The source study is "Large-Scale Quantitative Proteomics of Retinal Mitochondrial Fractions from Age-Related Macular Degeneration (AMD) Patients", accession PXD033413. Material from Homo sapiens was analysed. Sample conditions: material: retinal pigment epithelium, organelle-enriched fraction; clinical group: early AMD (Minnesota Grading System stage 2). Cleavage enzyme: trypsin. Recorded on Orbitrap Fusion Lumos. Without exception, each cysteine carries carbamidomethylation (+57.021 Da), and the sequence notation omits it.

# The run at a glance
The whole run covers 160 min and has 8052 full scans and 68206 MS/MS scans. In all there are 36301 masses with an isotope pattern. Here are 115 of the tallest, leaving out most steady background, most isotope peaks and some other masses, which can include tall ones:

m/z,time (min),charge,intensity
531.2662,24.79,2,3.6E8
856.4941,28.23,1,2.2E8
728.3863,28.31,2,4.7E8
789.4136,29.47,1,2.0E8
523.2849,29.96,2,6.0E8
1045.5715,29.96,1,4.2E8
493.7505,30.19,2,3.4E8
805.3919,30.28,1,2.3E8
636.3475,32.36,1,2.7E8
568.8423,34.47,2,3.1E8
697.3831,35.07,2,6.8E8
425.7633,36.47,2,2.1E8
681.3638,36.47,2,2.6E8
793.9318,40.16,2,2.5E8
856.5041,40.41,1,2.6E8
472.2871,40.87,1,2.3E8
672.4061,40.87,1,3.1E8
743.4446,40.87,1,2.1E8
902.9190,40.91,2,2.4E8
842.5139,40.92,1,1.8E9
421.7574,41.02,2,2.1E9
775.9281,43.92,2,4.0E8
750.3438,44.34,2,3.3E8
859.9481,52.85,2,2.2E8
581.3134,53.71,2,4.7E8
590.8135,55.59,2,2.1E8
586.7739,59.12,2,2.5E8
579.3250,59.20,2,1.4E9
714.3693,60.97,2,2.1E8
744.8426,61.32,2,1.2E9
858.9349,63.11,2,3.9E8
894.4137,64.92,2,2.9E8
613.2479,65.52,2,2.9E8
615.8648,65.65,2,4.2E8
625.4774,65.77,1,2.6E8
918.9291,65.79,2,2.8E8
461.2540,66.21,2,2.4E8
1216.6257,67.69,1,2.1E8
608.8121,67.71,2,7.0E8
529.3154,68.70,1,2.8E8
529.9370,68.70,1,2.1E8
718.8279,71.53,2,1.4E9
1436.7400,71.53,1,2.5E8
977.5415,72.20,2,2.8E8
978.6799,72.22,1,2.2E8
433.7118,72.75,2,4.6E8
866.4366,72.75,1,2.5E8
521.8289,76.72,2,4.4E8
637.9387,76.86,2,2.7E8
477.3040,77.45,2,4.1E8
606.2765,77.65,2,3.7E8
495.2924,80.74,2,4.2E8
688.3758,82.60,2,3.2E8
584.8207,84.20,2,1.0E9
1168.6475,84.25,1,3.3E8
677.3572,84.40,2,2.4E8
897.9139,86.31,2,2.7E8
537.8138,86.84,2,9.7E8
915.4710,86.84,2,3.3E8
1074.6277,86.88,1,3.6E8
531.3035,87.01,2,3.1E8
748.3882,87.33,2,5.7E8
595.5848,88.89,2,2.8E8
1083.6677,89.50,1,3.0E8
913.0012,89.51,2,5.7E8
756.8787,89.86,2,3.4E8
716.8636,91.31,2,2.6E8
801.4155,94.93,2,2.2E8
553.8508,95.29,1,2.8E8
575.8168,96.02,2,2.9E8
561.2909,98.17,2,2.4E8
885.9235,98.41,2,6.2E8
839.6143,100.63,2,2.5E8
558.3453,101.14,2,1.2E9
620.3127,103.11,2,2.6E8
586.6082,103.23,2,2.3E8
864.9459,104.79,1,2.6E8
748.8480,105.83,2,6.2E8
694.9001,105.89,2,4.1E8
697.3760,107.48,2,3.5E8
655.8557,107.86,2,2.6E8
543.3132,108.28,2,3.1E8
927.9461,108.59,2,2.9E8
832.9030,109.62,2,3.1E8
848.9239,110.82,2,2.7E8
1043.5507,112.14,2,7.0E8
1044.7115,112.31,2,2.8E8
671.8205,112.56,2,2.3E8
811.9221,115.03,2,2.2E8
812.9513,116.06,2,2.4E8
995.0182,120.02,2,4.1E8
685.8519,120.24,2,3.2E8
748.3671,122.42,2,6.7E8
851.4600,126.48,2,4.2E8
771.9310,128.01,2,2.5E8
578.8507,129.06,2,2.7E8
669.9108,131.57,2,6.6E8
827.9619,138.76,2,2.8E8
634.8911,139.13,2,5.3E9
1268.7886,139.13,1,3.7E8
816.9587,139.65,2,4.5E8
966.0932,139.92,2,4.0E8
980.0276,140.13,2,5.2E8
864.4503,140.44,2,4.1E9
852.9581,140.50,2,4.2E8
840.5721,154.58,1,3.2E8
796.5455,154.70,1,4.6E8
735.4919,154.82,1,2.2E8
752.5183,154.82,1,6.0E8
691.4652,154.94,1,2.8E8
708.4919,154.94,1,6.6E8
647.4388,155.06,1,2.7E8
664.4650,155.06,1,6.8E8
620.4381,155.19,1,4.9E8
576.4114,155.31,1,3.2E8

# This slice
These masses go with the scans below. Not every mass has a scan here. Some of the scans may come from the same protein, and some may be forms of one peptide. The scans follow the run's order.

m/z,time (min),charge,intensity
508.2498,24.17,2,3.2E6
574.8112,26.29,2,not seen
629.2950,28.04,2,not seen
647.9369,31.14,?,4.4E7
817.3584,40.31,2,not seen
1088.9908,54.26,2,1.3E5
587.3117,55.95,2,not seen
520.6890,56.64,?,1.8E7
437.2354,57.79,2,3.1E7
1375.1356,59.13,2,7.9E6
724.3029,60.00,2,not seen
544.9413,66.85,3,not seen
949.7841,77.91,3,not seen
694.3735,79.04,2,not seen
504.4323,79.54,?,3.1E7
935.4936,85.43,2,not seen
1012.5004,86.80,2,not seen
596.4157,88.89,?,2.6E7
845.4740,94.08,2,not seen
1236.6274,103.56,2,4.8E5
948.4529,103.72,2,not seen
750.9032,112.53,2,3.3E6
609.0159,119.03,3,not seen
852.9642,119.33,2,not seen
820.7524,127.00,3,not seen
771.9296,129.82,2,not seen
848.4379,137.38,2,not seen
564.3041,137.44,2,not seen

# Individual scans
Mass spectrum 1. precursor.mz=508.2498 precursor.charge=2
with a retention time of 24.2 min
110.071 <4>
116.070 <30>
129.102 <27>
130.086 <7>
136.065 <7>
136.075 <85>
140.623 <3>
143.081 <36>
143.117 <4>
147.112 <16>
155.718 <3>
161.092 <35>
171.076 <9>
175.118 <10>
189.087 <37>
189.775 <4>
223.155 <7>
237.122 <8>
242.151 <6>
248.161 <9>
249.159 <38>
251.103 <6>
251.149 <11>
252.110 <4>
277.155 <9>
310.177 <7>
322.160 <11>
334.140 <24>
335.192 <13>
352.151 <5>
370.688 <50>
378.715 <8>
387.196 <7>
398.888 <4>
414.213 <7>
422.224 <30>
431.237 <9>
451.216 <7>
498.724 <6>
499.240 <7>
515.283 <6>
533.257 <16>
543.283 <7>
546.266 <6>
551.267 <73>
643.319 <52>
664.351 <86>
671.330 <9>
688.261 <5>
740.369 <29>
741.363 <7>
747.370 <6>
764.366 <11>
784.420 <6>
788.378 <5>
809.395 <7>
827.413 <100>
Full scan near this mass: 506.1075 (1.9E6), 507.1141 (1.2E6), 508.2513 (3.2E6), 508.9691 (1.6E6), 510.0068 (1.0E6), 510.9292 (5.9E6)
Top candidate: STYIESSTK [0.99]
From: Putative lipid scramblase CLPTM1 (CLPTM1, O96005)
Annotated peaks:
147.112,y(1)
248.161,y(2)
335.192,y(3)
422.224,y(4)
551.267,y(5)
664.351,y(6)
827.413,y(7)
414.213,y(7) 2+
189.087,b(2)
352.151,b(3)
129.102,y(1)-H2O
130.086,y(1)-NH3
533.257,y(5)-H2O
809.395,y(7)-H2O
171.076,b(2)-H2O
334.140,b(3)-H2O
161.092,a(2)
499.240,prec-H2O 2+
249.159,YI-CO internal
277.155,YI internal
136.075,immonium Y

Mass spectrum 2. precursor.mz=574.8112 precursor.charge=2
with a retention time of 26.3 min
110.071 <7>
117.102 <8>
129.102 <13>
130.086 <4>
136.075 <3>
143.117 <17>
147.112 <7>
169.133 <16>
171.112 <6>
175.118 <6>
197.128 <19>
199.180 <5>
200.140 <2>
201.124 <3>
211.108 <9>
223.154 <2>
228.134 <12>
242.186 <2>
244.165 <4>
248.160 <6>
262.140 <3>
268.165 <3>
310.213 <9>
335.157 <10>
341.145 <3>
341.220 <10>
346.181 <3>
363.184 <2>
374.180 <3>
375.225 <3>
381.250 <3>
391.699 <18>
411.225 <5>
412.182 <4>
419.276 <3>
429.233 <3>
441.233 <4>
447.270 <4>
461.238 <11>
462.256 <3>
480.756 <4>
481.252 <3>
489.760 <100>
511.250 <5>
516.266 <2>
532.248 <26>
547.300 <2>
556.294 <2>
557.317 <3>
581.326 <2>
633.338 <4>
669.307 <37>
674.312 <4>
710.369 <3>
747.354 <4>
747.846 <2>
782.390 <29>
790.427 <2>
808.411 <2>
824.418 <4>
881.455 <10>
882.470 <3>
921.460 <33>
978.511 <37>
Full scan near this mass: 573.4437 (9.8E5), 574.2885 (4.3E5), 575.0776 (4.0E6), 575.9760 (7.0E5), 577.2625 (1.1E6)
Top candidate: AVPVLHGEGNR [0.99]
From: Aryl-hydrocarbon-interacting protein-like 1 (AIPL1, Q9NZN9)
Annotated peaks:
175.118,y(1)
346.181,y(3)
532.248,y(5)
669.307,y(6)
335.157,y(6) 2+
782.390,y(7)
391.699,y(7) 2+
881.455,y(8)
441.233,y(8) 2+
978.511,y(9)
489.760,y(9) 2+
171.112,b(2)
268.165,b(3)
480.756,y(9)-H2O 2+
143.117,a(2)
169.133,VP-CO internal
197.128,VP internal
310.213,PVL internal
447.270,PVLH internal
633.338,PVLHGE internal
110.071,immonium H

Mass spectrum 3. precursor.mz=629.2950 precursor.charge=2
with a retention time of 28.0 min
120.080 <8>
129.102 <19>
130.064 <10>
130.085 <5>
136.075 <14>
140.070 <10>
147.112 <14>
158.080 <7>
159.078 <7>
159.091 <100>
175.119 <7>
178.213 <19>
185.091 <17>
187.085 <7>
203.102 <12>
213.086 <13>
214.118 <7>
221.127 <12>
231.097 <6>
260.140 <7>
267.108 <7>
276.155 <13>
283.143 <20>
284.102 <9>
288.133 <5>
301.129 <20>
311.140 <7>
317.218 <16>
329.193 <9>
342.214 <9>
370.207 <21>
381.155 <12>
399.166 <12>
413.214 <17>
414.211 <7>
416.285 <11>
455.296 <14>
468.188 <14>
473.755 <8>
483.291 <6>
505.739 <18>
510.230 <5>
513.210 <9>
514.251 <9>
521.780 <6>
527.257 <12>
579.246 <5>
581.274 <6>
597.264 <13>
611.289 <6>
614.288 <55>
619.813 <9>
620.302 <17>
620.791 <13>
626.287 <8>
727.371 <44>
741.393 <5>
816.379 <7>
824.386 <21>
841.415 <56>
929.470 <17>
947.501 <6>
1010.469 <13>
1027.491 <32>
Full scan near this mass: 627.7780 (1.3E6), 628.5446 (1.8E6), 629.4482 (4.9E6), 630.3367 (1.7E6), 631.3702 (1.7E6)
Top candidate: ETWNLSNHEK [0.99]
From: Aryl-hydrocarbon-interacting protein-like 1 (AIPL1, Q9NZN9)
Annotated peaks:
147.112,y(1)
276.155,y(2)
413.214,y(3)
527.257,y(4)
614.288,y(5)
727.371,y(6)
841.415,y(7)
1027.491,y(8)
514.251,y(8) 2+
231.097,b(2)
129.102,y(1)-H2O
130.085,y(1)-NH3
510.230,y(4)-NH3
597.264,y(5)-NH3
824.386,y(7)-NH3
1010.469,y(8)-NH3
505.739,y(8)-NH3 2+
213.086,b(2)-H2O
399.166,b(3)-H2O
513.210,b(4)-H2O
626.287,b(5)-H2O
203.102,a(2)
260.140,TW-CO internal
267.108,HE internal
288.133,TW internal
301.129,WN internal
414.211,WNL internal
159.091,immonium W

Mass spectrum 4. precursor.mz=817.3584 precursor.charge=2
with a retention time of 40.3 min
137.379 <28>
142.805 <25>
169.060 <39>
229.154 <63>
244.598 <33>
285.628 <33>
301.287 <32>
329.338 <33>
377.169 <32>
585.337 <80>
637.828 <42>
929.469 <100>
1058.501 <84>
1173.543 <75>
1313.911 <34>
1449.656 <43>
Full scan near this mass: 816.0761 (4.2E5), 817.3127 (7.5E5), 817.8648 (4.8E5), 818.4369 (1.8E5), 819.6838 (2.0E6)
Top candidate: GQGSMDEGTADERAPL [0.90]
From: Lysosome membrane protein 2 (SCARB2, Q14108)
Annotated peaks:
229.154,y(2)
585.337,y(5)
929.469,y(9)
1058.501,y(10)
1173.543,y(11)
169.060,b(2)-NH3

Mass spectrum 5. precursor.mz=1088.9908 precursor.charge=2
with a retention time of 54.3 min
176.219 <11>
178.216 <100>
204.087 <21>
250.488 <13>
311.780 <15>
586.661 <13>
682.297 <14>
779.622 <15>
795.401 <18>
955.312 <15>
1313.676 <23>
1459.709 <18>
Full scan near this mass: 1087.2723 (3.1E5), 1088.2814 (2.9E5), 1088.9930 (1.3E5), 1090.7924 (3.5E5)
Top candidate: EM[+15.9949]FEDTVEERVINEEYK as its M+1 isotope [0.60]
From: Histone-binding protein RBBP7 (RBBP7, Q16576), if the peptide is right
Annotated peaks:
682.297,y(5)
795.401,y(6)

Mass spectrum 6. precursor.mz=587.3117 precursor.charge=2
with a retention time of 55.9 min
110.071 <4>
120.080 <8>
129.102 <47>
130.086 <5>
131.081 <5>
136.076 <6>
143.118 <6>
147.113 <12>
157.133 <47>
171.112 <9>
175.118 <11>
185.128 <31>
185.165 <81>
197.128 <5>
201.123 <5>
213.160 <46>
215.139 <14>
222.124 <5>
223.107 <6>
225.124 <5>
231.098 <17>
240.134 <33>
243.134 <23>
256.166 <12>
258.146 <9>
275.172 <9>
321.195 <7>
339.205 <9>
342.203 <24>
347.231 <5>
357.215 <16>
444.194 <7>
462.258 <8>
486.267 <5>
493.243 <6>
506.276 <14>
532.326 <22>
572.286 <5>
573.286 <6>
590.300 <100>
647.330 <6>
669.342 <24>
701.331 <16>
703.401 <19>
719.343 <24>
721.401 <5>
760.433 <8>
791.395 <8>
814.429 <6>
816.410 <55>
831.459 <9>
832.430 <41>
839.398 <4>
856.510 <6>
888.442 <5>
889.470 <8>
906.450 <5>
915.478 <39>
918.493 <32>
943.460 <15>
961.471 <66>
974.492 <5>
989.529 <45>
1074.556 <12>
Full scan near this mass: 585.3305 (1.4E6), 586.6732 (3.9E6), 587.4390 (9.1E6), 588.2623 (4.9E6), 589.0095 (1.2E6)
Top candidate: VLELEPSMQK [0.99]
From: Aryl-hydrocarbon-interacting protein-like 1 (AIPL1, Q9NZN9)
Annotated peaks:
147.113,y(1)
275.172,y(2)
493.243,y(4)
590.300,y(5)
719.343,y(6)
832.430,y(7)
961.471,y(8)
1074.556,y(9)
213.160,b(2)
342.203,b(3)
129.102,y(1)-H2O
130.086,y(1)-NH3
258.146,y(2)-NH3
572.286,y(5)-H2O
701.331,y(6)-H2O
943.460,y(8)-H2O
185.165,a(2)
215.139,LE-CO internal
225.124,LE-H2O internal
243.134,LE internal
444.194,PSMQ internal

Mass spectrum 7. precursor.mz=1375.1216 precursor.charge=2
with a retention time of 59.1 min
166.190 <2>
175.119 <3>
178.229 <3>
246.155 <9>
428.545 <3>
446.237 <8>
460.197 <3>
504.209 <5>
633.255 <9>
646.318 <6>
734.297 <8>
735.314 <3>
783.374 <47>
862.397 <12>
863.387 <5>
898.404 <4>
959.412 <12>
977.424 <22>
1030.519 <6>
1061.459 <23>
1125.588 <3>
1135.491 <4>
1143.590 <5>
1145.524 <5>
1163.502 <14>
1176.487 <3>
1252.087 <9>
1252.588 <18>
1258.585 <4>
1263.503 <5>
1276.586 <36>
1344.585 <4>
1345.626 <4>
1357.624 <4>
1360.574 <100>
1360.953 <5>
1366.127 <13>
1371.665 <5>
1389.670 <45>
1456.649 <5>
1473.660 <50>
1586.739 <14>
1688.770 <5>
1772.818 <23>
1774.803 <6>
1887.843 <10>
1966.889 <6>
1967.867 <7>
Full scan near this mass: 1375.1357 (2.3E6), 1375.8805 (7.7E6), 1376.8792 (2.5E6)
Top candidate: MDKEETKDWILPSDYDHAEAEAR [0.99]
From: Calumenin (CALU, O43852)
Annotated peaks:
175.119,y(1)
246.155,y(2)
446.237,y(4)
646.318,y(6)
783.374,y(7)
898.404,y(8)
1061.459,y(9)
1176.487,y(10)
1360.574,y(12)
1473.660,y(13)
1586.739,y(14)
1772.818,y(15)
1887.843,y(16)
1252.087,y(21) 2+
504.209,b(4)
633.255,b(5)
734.297,b(6)
862.397,b(7)
977.424,b(8)
1163.502,b(9)
1276.586,b(10)
1389.670,b(11)
1688.770,b(14)
1966.889,b(16)
959.412,b(8)-H2O
1258.585,b(10)-H2O
1371.665,b(11)-H2O
1366.127,prec-H2O 2+
1252.588,y(21) 2+ 13C

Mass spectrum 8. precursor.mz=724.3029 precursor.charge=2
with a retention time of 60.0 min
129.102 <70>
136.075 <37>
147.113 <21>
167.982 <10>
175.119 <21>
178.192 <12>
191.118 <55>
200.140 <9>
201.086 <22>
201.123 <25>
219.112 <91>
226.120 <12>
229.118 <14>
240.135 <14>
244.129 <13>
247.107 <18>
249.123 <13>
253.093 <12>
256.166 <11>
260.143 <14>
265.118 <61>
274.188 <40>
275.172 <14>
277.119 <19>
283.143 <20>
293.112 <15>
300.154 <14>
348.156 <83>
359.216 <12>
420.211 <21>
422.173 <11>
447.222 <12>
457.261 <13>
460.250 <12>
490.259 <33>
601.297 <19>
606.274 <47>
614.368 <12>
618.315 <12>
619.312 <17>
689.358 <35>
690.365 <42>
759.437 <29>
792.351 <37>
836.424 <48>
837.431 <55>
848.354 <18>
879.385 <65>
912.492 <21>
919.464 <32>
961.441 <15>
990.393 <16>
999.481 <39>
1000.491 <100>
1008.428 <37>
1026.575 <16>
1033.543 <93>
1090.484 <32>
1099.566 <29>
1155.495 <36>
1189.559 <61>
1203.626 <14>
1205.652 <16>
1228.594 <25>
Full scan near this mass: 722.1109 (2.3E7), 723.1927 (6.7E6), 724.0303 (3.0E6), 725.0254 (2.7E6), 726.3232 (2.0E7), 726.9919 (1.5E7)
Top candidate: EYFESWGESGEK [0.99]
From: Lanosterol 14-alpha demethylase (CYP51A1, Q16850)
Annotated peaks:
147.113,y(1)
420.211,y(4)
606.274,y(6)
792.351,y(7)
879.385,y(8)
1008.428,y(9)
1155.495,y(10)
293.112,b(2)
129.102,y(1)-H2O
422.173,b(3)-H2O
265.118,a(2)
136.075,immonium Y

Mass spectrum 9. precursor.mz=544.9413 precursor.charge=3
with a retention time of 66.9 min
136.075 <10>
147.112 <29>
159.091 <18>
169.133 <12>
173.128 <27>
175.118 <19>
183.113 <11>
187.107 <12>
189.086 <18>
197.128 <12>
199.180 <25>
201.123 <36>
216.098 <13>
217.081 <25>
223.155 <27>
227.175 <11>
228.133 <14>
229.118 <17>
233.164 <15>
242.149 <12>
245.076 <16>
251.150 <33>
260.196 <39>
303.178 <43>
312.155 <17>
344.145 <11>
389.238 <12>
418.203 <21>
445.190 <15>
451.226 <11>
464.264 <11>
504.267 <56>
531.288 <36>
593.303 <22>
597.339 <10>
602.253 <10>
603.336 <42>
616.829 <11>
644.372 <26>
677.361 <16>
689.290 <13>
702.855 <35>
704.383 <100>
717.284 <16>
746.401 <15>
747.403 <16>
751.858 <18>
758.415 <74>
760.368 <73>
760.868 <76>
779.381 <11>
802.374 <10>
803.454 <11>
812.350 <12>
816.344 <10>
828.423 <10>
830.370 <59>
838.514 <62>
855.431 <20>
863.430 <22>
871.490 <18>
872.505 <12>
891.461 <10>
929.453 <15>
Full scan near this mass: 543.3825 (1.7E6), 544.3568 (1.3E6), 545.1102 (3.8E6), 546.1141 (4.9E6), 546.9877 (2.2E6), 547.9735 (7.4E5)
Top candidate: IDGDKD[-18.0106]GFVTVDELK [0.75] or IDGD[-18.0106]KDGFVTVDELK [0.10]
From: Calumenin (CALU, O43852)
Annotated peaks for the leading candidate:
147.112,y(1)
260.196,y(2)
389.238,y(3)
504.267,y(4)
603.336,y(5)
704.383,y(6)
803.454,y(7)
616.829,y(11) 2+
702.855,y(13) 2+
760.368,y(14) 2+
229.118,b(2)
830.370,b(8)
751.858,y(14)-NH3 2+
812.350,b(8)-H2O
201.123,a(2)
802.374,a(8)
344.145,VDE internal
445.190,TVDE internal
760.868,y(14) 2+ 13C

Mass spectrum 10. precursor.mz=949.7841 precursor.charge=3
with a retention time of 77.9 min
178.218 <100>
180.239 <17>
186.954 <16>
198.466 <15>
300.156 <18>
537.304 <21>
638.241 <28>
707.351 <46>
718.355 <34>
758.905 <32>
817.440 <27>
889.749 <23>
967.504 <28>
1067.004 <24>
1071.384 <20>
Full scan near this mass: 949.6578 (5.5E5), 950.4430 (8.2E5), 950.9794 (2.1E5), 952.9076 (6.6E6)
Top candidate: IGEEQSAEDAEDGPPELLFIHGGHTAK [0.60]
From: Histone-binding protein RBBP7 (RBBP7, Q16576), if the peptide is right
Annotated peaks:
707.351,y(7)
967.504,y(9)
758.905,y(14) 2+
1067.004,y(20) 2+
300.156,b(3)

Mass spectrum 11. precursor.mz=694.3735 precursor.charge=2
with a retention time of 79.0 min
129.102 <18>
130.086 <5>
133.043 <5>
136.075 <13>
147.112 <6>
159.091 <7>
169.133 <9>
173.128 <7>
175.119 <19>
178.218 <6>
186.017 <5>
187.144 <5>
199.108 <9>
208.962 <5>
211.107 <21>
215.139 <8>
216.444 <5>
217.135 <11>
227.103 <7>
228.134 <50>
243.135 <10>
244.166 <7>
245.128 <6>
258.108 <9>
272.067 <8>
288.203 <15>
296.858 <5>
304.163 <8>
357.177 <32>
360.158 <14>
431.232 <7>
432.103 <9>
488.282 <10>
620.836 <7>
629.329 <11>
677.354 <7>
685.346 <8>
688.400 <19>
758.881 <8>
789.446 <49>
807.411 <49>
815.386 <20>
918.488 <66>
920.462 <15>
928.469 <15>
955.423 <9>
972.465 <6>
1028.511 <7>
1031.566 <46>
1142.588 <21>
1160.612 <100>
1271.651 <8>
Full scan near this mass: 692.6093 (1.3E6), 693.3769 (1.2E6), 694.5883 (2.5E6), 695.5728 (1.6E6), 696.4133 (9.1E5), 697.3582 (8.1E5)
Top candidate: VQELETSLAELR [0.99]
From: Golgin subfamily A member 2 (GOLGA2, Q08379)
Annotated peaks:
175.119,y(1)
288.203,y(2)
488.282,y(4)
688.400,y(6)
789.446,y(7)
918.488,y(8)
1031.566,y(9)
1160.612,y(10)
228.134,b(2)
357.177,b(3)
1271.651,y(11)-NH3
211.107,b(2)-NH3
215.139,EL-CO internal
243.135,EL internal
258.108,QE internal

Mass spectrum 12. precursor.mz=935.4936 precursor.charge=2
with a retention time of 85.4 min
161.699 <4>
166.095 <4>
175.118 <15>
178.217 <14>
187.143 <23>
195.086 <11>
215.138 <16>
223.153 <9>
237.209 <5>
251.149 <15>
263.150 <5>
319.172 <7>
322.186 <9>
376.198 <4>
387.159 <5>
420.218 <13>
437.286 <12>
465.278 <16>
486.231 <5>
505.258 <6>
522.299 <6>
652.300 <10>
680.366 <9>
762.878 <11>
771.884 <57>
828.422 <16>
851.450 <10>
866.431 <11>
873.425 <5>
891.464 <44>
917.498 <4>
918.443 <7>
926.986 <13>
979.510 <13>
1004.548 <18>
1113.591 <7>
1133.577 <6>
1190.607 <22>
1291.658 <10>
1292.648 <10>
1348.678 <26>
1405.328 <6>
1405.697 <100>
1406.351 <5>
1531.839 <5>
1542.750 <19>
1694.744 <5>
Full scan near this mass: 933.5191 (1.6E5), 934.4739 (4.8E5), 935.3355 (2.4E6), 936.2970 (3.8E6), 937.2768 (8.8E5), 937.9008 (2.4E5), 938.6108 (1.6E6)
Top candidate: TILHGGTGELPNFITGSR [0.99]
From: Aryl-hydrocarbon-interacting protein-like 1 (AIPL1, Q9NZN9)
Annotated peaks:
175.118,y(1)
319.172,y(3)
420.218,y(4)
891.464,y(8)
1004.548,y(9)
1133.577,y(10)
1291.658,y(12)
1348.678,y(13)
1405.697,y(14)
1542.750,y(15)
771.884,y(15) 2+
828.422,y(16) 2+
215.138,b(2)
465.278,b(4)
522.299,b(5)
680.366,b(7)
866.431,b(9)
979.510,b(10)
1190.607,b(12)
762.878,y(15)-H2O 2+
187.143,a(2)
437.286,a(4)
926.986,prec-NH3 2+
195.086,HG internal
223.153,LH-CO internal
251.149,LH internal

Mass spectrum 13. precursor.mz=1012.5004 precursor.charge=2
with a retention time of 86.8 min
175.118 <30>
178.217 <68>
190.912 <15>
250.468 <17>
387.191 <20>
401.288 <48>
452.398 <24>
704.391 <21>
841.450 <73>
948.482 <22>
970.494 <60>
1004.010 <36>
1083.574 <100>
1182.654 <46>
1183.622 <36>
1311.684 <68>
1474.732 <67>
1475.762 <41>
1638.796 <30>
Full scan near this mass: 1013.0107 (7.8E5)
Top candidate: KEEYYEVLEHTSDILR [0.99]
From: Aryl-hydrocarbon-interacting protein-like 1 (AIPL1, Q9NZN9)
Annotated peaks:
175.118,y(1)
401.288,y(3)
704.391,y(6)
841.450,y(7)
970.494,y(8)
1083.574,y(9)
1182.654,y(10)
1311.684,y(11)
1474.732,y(12)
387.191,b(3)

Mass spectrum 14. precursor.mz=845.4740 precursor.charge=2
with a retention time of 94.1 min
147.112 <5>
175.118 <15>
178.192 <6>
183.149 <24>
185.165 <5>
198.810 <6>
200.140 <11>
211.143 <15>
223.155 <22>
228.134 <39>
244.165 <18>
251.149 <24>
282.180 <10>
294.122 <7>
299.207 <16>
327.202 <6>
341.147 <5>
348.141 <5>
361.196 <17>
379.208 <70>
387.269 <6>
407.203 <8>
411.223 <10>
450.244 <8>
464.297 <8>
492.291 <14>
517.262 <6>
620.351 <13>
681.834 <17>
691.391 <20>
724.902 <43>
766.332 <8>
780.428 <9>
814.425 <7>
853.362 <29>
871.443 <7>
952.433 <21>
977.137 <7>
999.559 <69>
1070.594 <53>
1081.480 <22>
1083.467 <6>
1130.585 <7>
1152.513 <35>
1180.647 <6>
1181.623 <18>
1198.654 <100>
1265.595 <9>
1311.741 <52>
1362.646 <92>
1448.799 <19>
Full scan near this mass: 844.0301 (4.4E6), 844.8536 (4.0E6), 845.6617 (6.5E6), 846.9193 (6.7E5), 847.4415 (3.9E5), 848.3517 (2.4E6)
Top candidate: LQHIQAPLSWELVR [0.99]
From: Thiol S-methyltransferase TMT1A (TMT1A, Q9H8H3)
Annotated peaks:
175.118,y(1)
387.269,y(3)
999.559,y(8)
1070.594,y(9)
1198.654,y(10)
1311.741,y(11)
1448.799,y(12)
724.902,y(12) 2+
379.208,b(3)
492.291,b(4)
620.351,b(5)
691.391,b(6)
1180.647,y(10)-H2O
1181.623,y(10)-NH3
361.196,b(3)-H2O
464.297,a(4)
183.149,PL-CO internal
211.143,PL internal
223.155,HI-CO internal
251.149,HI internal
282.180,APL internal
450.244,HIQA internal

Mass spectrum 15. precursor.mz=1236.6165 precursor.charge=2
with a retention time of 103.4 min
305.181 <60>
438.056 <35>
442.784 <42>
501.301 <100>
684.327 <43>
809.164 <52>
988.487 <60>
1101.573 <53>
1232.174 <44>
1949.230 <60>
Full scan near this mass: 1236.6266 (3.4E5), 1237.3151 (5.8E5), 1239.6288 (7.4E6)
Top candidate: SSVSHSVLSEMQVIEQETPVSAK [0.60]
From: ADP-ribosylation factor GTPase-activating protein 2 (ARFGAP2, Q8N6H7), if the peptide is right
Annotated peaks:
305.181,y(3)
501.301,y(5)
988.487,y(9)
1101.573,y(10)
684.327,b(7)

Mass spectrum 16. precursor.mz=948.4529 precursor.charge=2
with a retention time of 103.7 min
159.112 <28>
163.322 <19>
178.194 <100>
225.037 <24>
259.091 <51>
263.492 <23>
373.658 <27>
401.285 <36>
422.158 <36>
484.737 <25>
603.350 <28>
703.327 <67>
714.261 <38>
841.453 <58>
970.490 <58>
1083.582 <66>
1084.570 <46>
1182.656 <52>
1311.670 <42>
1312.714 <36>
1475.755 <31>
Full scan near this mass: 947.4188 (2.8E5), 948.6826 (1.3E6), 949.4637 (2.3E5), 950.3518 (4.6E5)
Compared with scan 13, the neutral mass is about 128.10 Da lighter. Recurring here: scan 13's y(3), y(7), y(8), y(9), y(10) and y(11). Moved by the same mass: scan 13's b(3) to 259.091 (b(2) here).
Top candidate: EEYYEVLEHTSDILR [0.99]
From: Aryl-hydrocarbon-interacting protein-like 1 (AIPL1, Q9NZN9)
Annotated peaks:
401.285,y(3)
603.350,y(5)
841.453,y(7)
970.490,y(8)
1083.582,y(9)
1182.656,y(10)
1311.670,y(11)
259.091,b(2)
422.158,b(3)
714.261,b(5)

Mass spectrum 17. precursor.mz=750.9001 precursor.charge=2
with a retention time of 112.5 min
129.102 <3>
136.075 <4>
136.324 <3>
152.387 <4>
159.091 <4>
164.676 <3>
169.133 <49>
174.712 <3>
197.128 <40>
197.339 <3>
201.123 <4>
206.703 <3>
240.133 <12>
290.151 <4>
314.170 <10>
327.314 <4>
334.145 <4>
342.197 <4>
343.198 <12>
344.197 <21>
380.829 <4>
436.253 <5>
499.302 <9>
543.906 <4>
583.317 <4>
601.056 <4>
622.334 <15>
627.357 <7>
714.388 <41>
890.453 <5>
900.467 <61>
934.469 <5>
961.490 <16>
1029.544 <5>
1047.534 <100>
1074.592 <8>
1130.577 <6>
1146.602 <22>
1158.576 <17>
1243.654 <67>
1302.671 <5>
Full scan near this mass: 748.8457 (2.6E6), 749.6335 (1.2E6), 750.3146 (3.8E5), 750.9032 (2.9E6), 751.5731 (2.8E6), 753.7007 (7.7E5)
Top candidate: GSIPVFWSQRPNL [0.99]
From: Phosphatidylinositol-3-phosphatase SAC1 (SACM1L, Q9NTJ5)
Annotated peaks:
343.198,y(3)
499.302,y(4)
627.357,y(5)
714.388,y(6)
900.467,y(7)
1047.534,y(8)
1146.602,y(9)
1243.654,y(10)
622.334,y(10) 2+
240.133,b(3)-H2O
436.253,b(5)-H2O
583.317,b(6)-H2O
169.133,PV-CO internal
197.128,PV internal
201.123,SI internal
344.197,PVF internal
159.091,immonium W

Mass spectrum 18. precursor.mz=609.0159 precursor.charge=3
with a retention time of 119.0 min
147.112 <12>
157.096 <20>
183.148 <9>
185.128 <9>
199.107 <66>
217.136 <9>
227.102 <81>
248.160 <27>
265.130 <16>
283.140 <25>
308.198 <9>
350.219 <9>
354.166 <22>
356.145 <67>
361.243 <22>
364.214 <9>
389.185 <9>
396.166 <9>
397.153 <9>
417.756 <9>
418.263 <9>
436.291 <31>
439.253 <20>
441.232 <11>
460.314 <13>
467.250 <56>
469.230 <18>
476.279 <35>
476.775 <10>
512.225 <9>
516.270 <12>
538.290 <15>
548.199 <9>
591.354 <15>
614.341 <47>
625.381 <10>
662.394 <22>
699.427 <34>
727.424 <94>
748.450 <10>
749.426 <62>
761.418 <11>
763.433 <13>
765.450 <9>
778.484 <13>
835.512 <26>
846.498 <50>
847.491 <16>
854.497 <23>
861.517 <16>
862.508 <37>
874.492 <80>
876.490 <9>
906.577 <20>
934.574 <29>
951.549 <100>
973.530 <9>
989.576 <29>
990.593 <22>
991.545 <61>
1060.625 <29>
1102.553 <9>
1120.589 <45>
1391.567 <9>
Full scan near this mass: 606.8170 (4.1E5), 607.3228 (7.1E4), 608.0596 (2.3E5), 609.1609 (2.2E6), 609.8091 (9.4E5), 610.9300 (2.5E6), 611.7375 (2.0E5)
Top candidate: VRFPNLFPPLKPETVA [0.90]
From: Short-chain dehydrogenase/reductase 3 (DHRS3, O75911)
Annotated peaks:
516.270,y(5)
854.497,y(8)
951.549,y(9)
476.279,y(9) 2+
614.341,b(5)
727.424,b(6)
364.214,b(6) 2+
874.492,b(7)
699.427,a(6)
846.498,a(7)
308.198,PPL internal
436.291,PPLK internal

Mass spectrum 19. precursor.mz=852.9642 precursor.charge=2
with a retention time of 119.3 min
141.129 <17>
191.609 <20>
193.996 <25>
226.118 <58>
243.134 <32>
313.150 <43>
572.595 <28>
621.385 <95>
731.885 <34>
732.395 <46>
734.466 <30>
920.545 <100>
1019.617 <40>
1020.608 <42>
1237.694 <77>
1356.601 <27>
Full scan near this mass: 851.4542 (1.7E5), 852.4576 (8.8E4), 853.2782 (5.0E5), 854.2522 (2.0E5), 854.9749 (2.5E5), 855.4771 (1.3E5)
Top candidate: LEPQSMVWLPVLHR [0.90]
From: Utrophin (UTRN, P46939) (or a close relative)
Annotated peaks:
621.385,y(5)
734.466,y(6)
920.545,y(7)
1019.617,y(8)
1237.694,y(10)
243.134,b(2)
226.118,PQ internal
313.150,PQS internal

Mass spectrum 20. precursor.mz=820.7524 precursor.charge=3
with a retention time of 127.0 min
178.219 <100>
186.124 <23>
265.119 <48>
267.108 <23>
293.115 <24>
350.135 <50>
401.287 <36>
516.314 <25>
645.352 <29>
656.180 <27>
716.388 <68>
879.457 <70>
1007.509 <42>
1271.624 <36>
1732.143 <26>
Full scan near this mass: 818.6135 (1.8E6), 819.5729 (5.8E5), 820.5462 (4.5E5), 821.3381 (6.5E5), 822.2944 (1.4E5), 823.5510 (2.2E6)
Top candidate: YEGLMGKPSILTYQYAEDLIR [0.90]
From: Haloacid dehalogenase-like hydrolase domain-containing 5 (HDHD5, Q9BXW7)
Annotated peaks:
401.287,y(3)
516.314,y(4)
645.352,y(5)
716.388,y(6)
879.457,y(7)
1007.509,y(8)
1271.624,y(10)
293.115,b(2)
350.135,b(3)
265.119,a(2)
186.124,GK internal

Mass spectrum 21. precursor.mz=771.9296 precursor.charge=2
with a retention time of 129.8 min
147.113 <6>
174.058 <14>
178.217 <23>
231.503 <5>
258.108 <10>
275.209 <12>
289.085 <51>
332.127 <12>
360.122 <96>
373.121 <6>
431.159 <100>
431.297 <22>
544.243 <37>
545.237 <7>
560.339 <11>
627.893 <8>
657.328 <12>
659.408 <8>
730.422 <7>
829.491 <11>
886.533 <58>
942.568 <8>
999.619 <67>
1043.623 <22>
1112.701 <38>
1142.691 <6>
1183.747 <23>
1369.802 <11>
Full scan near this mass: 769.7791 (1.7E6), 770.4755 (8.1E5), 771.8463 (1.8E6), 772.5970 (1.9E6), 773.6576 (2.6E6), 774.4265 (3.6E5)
Top candidate: [+42.0106]-MDAALLLNVEGVKK [0.99]
From: Aryl-hydrocarbon-interacting protein-like 1 (AIPL1, Q9NZN9)
Annotated peaks:
147.113,y(1)
275.209,y(2)
431.297,y(4)
560.339,y(5)
659.408,y(6)
886.533,y(8)
999.619,y(9)
1112.701,y(10)
1183.747,y(11)
627.893,y(12) 2+
1369.802,y(13)
174.058,b(1)
289.085,b(2)
360.122,b(3)
431.159,b(4)
544.243,b(5)
657.328,b(6)
332.127,a(3)
258.108,DAA internal

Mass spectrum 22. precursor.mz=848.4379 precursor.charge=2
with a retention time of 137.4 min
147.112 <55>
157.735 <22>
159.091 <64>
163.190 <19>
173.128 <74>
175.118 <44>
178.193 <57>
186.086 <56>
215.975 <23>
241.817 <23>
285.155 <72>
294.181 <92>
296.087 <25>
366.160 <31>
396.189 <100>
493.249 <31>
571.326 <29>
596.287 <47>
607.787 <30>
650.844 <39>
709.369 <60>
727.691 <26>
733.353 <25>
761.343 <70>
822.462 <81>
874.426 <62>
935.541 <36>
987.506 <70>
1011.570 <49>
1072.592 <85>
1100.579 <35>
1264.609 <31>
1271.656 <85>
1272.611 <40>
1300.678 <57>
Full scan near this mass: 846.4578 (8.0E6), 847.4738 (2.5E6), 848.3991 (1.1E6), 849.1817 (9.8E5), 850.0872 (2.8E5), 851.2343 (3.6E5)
Top candidate: [-17.0265]-QVGQPMHIIIGNMFK [0.99]
From: Aryl-hydrocarbon-interacting protein-like 1 (AIPL1, Q9NZN9)
Annotated peaks:
147.112,y(1)
294.181,y(2)
596.287,y(5)
709.369,y(6)
822.462,y(7)
935.541,y(8)
1072.592,y(9)
1300.678,y(11)
650.844,y(11) 2+
396.189,b(4)
493.249,b(5)
761.343,b(7)
874.426,b(8)
987.506,b(9)
1100.579,b(10)
1271.656,b(12)
186.086,GQ internal
285.155,VGQ internal
366.160,PMH internal

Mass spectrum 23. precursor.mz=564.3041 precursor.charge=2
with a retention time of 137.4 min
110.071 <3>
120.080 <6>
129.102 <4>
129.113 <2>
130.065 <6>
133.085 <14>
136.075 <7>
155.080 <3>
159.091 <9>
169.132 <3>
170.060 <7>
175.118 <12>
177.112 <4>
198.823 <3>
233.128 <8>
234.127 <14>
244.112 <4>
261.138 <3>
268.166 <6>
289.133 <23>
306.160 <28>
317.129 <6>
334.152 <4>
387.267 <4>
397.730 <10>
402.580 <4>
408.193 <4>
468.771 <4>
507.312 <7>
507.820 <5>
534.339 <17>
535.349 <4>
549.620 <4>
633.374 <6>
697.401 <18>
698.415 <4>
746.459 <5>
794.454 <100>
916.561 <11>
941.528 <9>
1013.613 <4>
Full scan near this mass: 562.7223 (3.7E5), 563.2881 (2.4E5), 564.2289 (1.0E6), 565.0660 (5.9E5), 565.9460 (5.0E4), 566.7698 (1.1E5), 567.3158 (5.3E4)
Top candidate: WFPYFLVR [0.99]
From: Thiol S-methyltransferase TMT1A (TMT1A, Q9H8H3)
Annotated peaks:
175.118,y(1)
387.267,y(3)
534.339,y(4)
697.401,y(5)
794.454,y(6)
397.730,y(6) 2+
941.528,y(7)
334.152,b(2)
306.160,a(2)
408.193,FPY internal
120.080,immonium F
129.113,immonium R
136.075,immonium Y
159.091,immonium W

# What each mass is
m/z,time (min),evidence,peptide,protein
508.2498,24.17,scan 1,STYIESSTK,CLPTM1
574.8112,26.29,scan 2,AVPVLHGEGNR,AIPL1
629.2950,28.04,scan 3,ETWNLSNHEK,AIPL1
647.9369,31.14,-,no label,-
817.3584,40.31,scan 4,GQGSMDEGTADERAPL,SCARB2
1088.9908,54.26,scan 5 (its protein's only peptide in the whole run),EM[+15.9949]FEDTVEERVINEEYK as its M+1 isotope (uncertain),"RBBP7, if the peptide is right (rests on one peptide)"
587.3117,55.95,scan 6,VLELEPSMQK,AIPL1
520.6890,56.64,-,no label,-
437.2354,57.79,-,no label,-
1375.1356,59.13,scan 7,MDKEETKDWILPSDYDHAEAEAR,CALU
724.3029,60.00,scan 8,EYFESWGESGEK,CYP51A1
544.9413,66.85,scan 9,IDGDKD[-18.0106]GFVTVDELK (site uncertain),CALU
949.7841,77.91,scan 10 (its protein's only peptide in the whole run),IGEEQSAEDAEDGPPELLFIHGGHTAK (uncertain),"RBBP7, if the peptide is right (rests on one peptide)"
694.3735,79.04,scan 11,VQELETSLAELR,GOLGA2
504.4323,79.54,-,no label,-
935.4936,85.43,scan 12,TILHGGTGELPNFITGSR,AIPL1
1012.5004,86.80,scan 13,KEEYYEVLEHTSDILR,AIPL1
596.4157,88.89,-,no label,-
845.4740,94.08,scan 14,LQHIQAPLSWELVR,TMT1A
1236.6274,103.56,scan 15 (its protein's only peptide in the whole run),SSVSHSVLSEMQVIEQETPVSAK (uncertain),"ARFGAP2, if the peptide is right (rests on one peptide)"
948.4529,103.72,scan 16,EEYYEVLEHTSDILR,AIPL1
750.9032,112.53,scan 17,GSIPVFWSQRPNL,SACM1L
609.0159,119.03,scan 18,VRFPNLFPPLKPETVA,DHRS3
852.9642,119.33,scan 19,LEPQSMVWLPVLHR,UTRN (or a close relative)
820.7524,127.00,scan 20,YEGLMGKPSILTYQYAEDLIR,HDHD5
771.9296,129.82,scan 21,[+42.0106]-MDAALLLNVEGVKK,AIPL1
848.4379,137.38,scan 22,[-17.0265]-QVGQPMHIIIGNMFK,AIPL1
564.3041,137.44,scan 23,WFPYFLVR,TMT1A

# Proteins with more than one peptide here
- Scans 2, 3, 6, 12, 13, 16, 21 and 22: 8 peptides of Aryl-hydrocarbon-interacting protein-like 1 (AIPL1, Q9NZN9). These scans cover residues 1-32, 54-68, 165-174, 177-187, 243-258 and 290-299 of its 384 residues.
- Scans 7 and 9: 2 peptides of Calumenin (CALU, O43852). These scans cover residues 80-94 and 249-271 of its 315 residues.
- Scans 14 and 23: 2 peptides of Thiol S-methyltransferase TMT1A (TMT1A, Q9H8H3). These scans cover residues 35-42 and 222-235 of its 244 residues.